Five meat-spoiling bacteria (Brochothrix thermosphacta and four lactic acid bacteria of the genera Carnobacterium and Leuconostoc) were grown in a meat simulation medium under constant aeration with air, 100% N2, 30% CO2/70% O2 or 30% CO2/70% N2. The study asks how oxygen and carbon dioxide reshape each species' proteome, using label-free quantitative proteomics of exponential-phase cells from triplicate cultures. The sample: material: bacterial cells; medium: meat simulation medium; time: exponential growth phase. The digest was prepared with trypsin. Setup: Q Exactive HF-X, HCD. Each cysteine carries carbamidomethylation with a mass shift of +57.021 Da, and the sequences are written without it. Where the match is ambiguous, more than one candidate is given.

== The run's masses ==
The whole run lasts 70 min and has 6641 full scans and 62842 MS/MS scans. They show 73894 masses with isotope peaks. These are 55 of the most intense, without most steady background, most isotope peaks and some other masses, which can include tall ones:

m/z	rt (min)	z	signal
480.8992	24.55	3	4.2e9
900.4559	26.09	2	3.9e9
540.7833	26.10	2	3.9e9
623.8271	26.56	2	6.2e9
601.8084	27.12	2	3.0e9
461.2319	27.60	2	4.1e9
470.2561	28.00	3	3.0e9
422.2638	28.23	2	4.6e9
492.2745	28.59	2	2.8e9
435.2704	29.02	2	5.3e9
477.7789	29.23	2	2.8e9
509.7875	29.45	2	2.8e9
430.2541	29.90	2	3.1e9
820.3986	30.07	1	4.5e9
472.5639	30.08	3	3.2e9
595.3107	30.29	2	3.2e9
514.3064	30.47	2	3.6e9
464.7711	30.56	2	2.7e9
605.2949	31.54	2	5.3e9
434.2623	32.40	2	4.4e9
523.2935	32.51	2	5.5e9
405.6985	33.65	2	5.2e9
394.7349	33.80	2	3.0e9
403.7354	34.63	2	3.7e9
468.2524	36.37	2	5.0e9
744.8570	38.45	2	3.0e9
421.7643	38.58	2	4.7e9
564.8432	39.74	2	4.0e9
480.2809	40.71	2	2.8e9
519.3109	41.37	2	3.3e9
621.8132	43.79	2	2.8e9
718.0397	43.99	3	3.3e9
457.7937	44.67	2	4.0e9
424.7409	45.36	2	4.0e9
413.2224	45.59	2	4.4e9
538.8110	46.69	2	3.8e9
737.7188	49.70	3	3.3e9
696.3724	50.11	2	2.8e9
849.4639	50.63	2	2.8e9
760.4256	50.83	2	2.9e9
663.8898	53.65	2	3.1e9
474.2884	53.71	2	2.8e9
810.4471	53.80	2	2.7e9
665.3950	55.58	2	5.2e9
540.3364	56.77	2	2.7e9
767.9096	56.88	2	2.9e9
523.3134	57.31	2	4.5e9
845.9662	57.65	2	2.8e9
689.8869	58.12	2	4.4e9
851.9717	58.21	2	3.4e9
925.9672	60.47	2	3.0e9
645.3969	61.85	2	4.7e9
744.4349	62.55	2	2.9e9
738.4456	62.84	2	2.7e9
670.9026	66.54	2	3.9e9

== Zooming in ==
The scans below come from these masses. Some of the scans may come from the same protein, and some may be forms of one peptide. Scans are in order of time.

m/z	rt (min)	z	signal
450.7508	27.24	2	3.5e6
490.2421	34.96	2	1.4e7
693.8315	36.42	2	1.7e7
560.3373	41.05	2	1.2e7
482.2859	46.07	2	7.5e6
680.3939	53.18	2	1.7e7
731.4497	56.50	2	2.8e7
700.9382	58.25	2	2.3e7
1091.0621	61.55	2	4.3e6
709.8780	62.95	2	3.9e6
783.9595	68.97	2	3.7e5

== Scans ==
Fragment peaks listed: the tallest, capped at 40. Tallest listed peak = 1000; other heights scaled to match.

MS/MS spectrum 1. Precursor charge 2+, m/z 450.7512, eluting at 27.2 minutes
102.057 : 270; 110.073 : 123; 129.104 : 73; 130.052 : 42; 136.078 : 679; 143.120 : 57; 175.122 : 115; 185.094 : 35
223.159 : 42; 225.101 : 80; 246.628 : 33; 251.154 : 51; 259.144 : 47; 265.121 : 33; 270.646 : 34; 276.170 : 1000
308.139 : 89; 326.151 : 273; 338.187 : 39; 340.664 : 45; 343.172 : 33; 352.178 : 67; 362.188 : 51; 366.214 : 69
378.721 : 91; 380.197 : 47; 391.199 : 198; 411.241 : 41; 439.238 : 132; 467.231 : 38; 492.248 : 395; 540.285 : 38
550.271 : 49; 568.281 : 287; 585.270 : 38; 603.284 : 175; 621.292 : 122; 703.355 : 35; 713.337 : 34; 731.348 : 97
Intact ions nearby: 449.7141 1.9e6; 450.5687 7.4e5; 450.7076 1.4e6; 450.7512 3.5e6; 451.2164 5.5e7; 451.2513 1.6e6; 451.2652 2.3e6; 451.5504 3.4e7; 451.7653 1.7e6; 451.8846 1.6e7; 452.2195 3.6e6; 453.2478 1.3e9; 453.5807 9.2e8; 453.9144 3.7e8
Fragment matches: no assignments
Sequences that fit: unidentified

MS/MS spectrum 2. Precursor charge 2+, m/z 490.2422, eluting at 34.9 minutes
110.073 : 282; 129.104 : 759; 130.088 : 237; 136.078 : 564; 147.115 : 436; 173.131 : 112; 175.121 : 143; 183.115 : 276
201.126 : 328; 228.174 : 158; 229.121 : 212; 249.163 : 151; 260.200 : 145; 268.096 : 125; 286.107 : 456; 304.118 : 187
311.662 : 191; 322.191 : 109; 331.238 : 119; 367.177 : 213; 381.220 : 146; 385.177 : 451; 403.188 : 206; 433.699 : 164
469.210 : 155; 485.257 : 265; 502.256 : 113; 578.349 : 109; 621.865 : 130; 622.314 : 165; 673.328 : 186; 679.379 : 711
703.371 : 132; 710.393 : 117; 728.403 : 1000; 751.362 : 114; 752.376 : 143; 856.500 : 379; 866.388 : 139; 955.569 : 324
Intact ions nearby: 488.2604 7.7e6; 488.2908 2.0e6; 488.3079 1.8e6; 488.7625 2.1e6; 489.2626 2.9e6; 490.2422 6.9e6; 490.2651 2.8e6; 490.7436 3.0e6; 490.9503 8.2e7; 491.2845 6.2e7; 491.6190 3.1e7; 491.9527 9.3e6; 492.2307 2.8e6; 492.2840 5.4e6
Fragment matches: 110.073 imm H | 136.078 imm Y | 175.121 y1 | 201.126 a2 | 229.121 b2 | 311.662 y4 2+ | 322.191 y2 | 367.177 y5-H2O 2+ | 403.188 b6 2+ | 433.699 y6 2+ | 485.257 y3 | 622.314 y4 | 751.362 y5 | 866.388 y6
Sequences that fit:
1) LDEHYFR 0.99
Source protein: Putative pyruvate, phosphate dikinase regulatory protein (RAK27_04900, A0AAW9K2M5)

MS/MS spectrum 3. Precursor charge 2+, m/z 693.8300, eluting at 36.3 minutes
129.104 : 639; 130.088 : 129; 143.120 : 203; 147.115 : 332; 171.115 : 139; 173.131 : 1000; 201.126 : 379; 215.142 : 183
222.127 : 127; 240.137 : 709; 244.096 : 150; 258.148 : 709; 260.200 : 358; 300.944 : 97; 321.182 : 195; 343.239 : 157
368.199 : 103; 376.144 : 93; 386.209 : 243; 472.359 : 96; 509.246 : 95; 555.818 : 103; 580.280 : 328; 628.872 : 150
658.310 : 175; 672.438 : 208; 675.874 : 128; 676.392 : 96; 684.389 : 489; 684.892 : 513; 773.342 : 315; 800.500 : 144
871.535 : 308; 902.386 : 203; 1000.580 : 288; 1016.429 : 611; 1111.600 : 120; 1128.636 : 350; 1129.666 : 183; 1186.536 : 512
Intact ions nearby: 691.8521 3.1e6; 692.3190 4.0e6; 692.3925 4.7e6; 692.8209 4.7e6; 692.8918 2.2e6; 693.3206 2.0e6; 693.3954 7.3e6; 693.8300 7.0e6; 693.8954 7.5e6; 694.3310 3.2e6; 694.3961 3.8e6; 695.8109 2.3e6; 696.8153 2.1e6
Fragment matches: 129.104 y1-H2O | 130.088 y1-NH3 | 143.120 int(LG-CO) | 147.115 y1 | 171.115 int(LG) | 173.131 a2 | 201.126 b2 | 240.137 b3-H2O | 244.096 int(NE) | 258.148 b3 | 321.182 y3 | 658.310 y6 | 773.342 y7 | 902.386 y8 | 1016.429 y9 | 1186.536 y11
Sequences that fit:
1) SLGLNEDSSYSSK 0.99
Source protein: Putative pyruvate, phosphate dikinase regulatory protein (RAK27_04900, A0AAW9K2M5)
Apparently also in the isolation window: EKQEAQAELVLK, 2+, precursor 693.39. Ions: 260.200 y2 | 386.209 b3 | 472.359 y4 | 672.438 y6 | 800.500 y7 | 871.535 y8 | 1000.580 y9 | 1128.636 y10

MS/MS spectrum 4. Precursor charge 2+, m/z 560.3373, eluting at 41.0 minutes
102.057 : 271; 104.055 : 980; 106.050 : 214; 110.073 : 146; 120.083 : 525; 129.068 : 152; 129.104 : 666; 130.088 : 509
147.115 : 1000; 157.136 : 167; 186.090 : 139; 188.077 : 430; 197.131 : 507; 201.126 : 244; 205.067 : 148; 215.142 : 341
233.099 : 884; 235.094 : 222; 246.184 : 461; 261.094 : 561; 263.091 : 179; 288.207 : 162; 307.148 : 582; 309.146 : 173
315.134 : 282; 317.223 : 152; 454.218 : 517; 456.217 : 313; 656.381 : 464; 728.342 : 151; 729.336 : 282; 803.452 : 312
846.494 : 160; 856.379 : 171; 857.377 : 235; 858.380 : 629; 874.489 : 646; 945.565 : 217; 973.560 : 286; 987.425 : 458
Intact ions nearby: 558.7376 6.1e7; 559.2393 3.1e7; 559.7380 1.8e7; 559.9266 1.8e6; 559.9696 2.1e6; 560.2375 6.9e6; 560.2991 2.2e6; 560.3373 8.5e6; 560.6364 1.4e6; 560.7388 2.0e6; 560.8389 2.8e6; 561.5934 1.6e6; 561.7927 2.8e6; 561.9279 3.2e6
Fragment matches: 102.057 imm E | 120.083 imm F | 129.104 y1-H2O | 130.088 y1-NH3 | 147.115 y1 | 246.184 y2 | 317.223 y3 | 656.381 b6 | 803.452 b7 | 846.494 a8 | 874.489 b8 | 945.565 a9 | 973.560 b9
Sequences that fit:
1) RVSAIEFAVK 0.85
Source protein: Putative pyruvate, phosphate dikinase regulatory protein (RAK27_04900, A0AAW9K2M5)

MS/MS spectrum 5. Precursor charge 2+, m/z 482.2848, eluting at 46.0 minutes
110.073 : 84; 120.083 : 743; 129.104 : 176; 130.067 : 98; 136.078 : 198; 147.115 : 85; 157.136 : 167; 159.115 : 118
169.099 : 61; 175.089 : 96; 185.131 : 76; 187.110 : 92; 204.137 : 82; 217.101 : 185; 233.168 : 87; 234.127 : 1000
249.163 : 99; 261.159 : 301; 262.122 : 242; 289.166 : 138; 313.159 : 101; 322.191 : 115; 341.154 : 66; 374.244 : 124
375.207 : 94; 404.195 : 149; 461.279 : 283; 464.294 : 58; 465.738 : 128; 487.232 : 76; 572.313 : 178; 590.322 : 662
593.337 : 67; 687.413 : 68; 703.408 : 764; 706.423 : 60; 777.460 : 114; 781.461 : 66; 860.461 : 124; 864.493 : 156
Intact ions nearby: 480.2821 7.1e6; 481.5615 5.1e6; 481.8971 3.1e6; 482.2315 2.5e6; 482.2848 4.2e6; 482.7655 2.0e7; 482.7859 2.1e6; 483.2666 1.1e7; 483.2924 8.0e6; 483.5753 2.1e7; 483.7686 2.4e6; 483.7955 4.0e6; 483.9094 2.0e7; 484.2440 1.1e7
Fragment matches: 120.083 imm F | 129.104 y1-H2O | 147.115 y1 | 159.115 a2 | 169.099 b2-H2O | 187.110 b2 | 464.294 y4 | 593.337 y5 | 706.423 y6 | 777.460 y7 | 864.493 y8
Sequences that fit:
1) VSAIEFAVK 0.99
Source protein: Putative pyruvate, phosphate dikinase regulatory protein (RAK27_04900, A0AAW9K2M5)
Apparently also in the isolation window: NFIESLGGK, 2+, precursor 482.76. Ions: 204.137 y2 | 261.159 y3 | 262.122 b2 | 374.244 y4 | 375.207 b3 | 461.279 y5 | 590.322 y6 | 703.408 y7

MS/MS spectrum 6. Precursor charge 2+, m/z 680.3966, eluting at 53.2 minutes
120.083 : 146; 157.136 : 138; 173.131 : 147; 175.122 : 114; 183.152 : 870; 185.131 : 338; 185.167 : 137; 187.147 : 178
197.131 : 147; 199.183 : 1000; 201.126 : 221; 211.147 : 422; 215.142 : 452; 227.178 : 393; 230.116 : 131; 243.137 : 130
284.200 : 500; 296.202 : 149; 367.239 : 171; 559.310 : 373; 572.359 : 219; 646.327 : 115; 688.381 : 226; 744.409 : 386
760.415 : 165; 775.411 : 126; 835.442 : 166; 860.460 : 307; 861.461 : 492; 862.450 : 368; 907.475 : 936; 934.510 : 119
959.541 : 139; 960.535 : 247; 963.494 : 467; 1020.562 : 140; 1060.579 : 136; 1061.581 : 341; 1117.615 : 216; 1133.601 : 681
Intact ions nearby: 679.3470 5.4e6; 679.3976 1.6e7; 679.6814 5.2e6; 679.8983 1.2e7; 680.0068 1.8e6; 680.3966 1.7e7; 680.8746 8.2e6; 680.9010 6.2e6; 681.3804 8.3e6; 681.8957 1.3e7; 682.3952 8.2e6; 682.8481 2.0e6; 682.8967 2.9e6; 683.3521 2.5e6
Fragment matches: 199.183 a2 | 227.178 b2 | 284.200 b3 | 688.381 y6 | 775.411 y7 | 862.450 y8 | 963.494 y9 | 1133.601 y11
Sequences that fit:
1) IIGLTSSPEALMK 0.90
Source protein: Putative pyruvate, phosphate dikinase regulatory protein (RAK27_04900, A0AAW9K2M5)

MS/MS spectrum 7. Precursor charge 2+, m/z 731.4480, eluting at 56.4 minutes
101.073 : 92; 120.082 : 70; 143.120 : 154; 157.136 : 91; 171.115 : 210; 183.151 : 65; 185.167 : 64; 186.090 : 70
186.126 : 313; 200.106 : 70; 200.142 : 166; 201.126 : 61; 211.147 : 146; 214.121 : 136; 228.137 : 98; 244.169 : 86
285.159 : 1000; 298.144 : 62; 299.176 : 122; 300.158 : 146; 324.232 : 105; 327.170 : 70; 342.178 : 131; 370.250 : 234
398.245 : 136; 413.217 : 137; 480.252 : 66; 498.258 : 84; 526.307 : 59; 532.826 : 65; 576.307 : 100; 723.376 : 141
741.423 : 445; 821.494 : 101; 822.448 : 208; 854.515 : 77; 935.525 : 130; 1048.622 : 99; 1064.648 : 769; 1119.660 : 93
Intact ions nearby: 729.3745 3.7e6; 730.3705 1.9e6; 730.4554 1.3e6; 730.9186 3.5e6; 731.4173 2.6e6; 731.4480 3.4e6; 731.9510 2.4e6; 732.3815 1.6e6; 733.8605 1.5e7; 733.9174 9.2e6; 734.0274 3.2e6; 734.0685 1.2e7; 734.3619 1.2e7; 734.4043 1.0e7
Fragment matches: 143.120 a2 | 171.115 b2 | 183.151 int(LP-CO) | 186.090 int(AN) | 200.142 int(NL-CO) | 201.126 int(SL) | 211.147 int(LP) | 228.137 int(NL) | 244.169 y2 | 285.159 b3 | 298.144 int(PEA) | 299.176 int(ANL) | 324.232 int(LPL) | 370.250 a4 | 398.245 b4 | 498.258 int(PEASL) | 532.826 y10 2+ | 741.423 y7 | 854.515 y8 | 1064.648 y10
Sequences that fit:
1) VANLPLIPEASLPK 0.90
Source protein: Putative pyruvate, phosphate dikinase regulatory protein (RAK27_04900, A0AAW9K2M5)
Apparently also in the isolation window: NVQALIVFGETAAK, 2+, precursor 730.92. Ions: 214.121 b2 | 413.217 b4 | 526.307 b5 | 576.307 y6 | 723.376 y7 | 822.448 y8 | 935.525 y9 | 1048.622 y10 | 1119.660 y11

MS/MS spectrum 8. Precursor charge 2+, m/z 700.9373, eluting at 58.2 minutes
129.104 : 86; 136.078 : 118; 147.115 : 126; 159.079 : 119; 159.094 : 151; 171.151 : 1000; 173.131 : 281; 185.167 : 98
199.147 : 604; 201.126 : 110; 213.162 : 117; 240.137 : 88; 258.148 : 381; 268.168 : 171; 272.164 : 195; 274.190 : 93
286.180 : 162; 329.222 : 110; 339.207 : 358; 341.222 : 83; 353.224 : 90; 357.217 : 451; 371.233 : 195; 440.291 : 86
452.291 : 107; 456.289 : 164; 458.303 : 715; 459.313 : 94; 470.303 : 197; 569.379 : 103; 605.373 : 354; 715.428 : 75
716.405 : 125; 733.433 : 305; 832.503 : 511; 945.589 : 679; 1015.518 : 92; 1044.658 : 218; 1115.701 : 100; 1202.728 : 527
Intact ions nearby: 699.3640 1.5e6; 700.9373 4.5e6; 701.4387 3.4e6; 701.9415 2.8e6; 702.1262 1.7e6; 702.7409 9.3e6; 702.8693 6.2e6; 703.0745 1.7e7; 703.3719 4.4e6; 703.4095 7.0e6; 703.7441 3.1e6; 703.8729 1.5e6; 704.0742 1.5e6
Fragment matches: 129.104 y1-H2O | 147.115 y1 | 159.079 int(SA) | 171.151 a2 | 185.167 int(VL-CO) | 199.147 b2 | 213.162 int(VL) | 240.137 int(VSA-H2O) | 258.148 int(VSA) | 268.168 b3-H2O | 286.180 b3 | 329.222 a4 | 339.207 b4-H2O | 341.222 int(LVQ) | 357.217 b4 | 371.233 int(SAVL) | 440.291 y4-H2O | 456.289 b5 | 458.303 y4 | 569.379 b6 | 605.373 y5 | 715.428 y6-H2O | 716.405 y6-NH3 | 733.433 y6 | 832.503 y7 | 945.589 y8 | 1044.658 y9 | 1115.701 y10 | 1202.728 y11
Sequences that fit:
1) VVSAVLVQFPTLK 0.99
Source protein: Putative pyruvate, phosphate dikinase regulatory protein (RAK27_04900, A0AAW9K2M5)

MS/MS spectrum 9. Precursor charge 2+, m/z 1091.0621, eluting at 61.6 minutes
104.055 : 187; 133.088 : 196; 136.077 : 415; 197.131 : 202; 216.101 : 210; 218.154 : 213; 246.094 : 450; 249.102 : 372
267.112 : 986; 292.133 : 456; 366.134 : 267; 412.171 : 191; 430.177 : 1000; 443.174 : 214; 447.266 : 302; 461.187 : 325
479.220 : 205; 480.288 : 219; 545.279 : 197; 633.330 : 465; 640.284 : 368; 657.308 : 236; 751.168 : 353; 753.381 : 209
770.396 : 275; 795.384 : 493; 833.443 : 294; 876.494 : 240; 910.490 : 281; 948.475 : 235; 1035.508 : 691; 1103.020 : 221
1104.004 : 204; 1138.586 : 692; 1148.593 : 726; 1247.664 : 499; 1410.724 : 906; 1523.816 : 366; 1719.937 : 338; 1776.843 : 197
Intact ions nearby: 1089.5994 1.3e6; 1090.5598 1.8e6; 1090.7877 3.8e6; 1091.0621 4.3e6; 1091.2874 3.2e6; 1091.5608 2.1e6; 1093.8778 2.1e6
Fragment matches: 104.055 imm M | 136.077 imm Y | 197.131 int(PV) | 216.101 int(NT) | 246.094 b2 | 443.174 b4-H2O | 447.266 y4 | 461.187 b4 | 633.330 y6 | 640.284 b6-NH3 | 657.308 b6 | 770.396 b7 | 833.443 y8 | 948.475 y9 | 1035.508 y10 | 1148.593 y11 | 1247.664 y12 | 1410.724 y13 | 1523.816 y14 | 1719.937 y16
Sequences that fit:
1) MNTNPVIYVLSDSIGETAQK selected as M+1 0.99
Source protein: Putative pyruvate, phosphate dikinase regulatory protein (RAK27_04900, A0AAW9K2M5)

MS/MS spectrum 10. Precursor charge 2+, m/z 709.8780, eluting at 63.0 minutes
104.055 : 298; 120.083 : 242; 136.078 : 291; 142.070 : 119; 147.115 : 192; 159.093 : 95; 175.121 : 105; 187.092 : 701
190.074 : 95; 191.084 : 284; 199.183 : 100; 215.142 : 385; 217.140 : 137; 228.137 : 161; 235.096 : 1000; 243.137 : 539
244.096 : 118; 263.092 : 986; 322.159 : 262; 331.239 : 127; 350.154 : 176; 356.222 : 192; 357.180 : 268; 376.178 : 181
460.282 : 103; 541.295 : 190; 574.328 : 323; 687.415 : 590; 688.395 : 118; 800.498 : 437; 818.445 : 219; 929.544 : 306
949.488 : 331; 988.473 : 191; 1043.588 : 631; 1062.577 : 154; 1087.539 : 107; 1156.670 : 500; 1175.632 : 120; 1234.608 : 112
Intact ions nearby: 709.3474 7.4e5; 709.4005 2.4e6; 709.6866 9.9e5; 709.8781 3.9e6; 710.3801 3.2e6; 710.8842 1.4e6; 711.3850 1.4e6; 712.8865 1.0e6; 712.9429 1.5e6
Fragment matches: 104.055 imm M | 147.115 y1 | 215.142 int(EI-CO) | 228.137 int(LN) | 235.096 a2 | 243.137 int(EI) | 244.096 int(NE) | 263.092 b2 | 331.239 y3 | 356.222 int(EIL) | 357.180 int(LNE) | 376.178 b3 | 460.282 y4 | 574.328 y5 | 687.415 y6 | 800.498 y7 | 929.544 y8 | 1043.588 y9 | 1156.670 y10
Sequences that fit:
1) MMLNEILNEALK 0.90
Source protein: Putative pyruvate, phosphate dikinase regulatory protein (RAK27_04900, A0AAW9K2M5)
Apparently also in the isolation window: YWASLGDVFVNDAFGTAHR, 3+, precursor 709.35. Ions: 175.121 y1 | 350.154 b2 | 541.295 y5 | 988.473 y9 | 1087.539 y10 | 1234.608 y11

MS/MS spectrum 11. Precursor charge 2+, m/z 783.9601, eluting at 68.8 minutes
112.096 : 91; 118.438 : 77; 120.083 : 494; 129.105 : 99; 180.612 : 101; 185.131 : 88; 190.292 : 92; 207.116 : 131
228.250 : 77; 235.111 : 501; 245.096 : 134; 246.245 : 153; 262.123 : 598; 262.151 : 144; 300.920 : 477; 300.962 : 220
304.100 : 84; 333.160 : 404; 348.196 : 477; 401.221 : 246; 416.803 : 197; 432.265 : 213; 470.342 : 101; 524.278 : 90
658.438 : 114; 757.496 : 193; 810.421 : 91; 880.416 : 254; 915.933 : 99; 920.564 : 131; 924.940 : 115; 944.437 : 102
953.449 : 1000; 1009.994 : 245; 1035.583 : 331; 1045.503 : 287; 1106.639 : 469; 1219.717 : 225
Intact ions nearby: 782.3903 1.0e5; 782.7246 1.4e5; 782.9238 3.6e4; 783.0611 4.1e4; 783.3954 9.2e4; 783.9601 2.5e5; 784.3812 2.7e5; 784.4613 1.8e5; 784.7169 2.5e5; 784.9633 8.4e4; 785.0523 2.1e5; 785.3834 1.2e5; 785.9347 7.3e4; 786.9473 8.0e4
Fragment matches: 120.083 imm F | 207.116 a2 | 235.111 b2 | 262.151 y2 | 348.196 b3 | 432.265 y4 | 658.438 y6 | 757.496 y7 | 810.421 b7 | 920.564 y8 | 1035.583 y9 | 1106.639 y10 | 1219.717 y11
Sequences that fit:
1) SFLLADYVILGISR 0.99
Source protein: Putative pyruvate, phosphate dikinase regulatory protein (RAK27_04900, A0AAW9K2M5)

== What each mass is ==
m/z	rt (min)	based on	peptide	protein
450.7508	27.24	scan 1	unassigned	-
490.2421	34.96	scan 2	LDEHYFR	Putative pyruvate, phosphate dikinase regulatory protein (A0AAW9K2M5)
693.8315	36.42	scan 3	SLGLNEDSSYSSK	Putative pyruvate, phosphate dikinase regulatory protein (A0AAW9K2M5)
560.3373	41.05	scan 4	RVSAIEFAVK	Putative pyruvate, phosphate dikinase regulatory protein (A0AAW9K2M5)
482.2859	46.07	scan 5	VSAIEFAVK	Putative pyruvate, phosphate dikinase regulatory protein (A0AAW9K2M5)
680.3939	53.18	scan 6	IIGLTSSPEALMK	Putative pyruvate, phosphate dikinase regulatory protein (A0AAW9K2M5)
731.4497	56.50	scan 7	VANLPLIPEASLPK	Putative pyruvate, phosphate dikinase regulatory protein (A0AAW9K2M5)
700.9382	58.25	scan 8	VVSAVLVQFPTLK	Putative pyruvate, phosphate dikinase regulatory protein (A0AAW9K2M5)
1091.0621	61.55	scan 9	MNTNPVIYVLSDSIGETAQK selected as M+1	Putative pyruvate, phosphate dikinase regulatory protein (A0AAW9K2M5)
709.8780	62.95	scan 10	MMLNEILNEALK	Putative pyruvate, phosphate dikinase regulatory protein (A0AAW9K2M5)
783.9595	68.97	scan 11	SFLLADYVILGISR	Putative pyruvate, phosphate dikinase regulatory protein (A0AAW9K2M5)

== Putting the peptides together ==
- Scans 2, 3, 4, 5, 6, 7, 8, 9, 10 and 11: 10 peptides of Putative pyruvate, phosphate dikinase regulatory protein (RAK27_04900, A0AAW9K2M5). These scans cover residues 1-33, 47-58, 116-132, 141-154, 171-184, 194-206 and 214-226 of its 266 residues.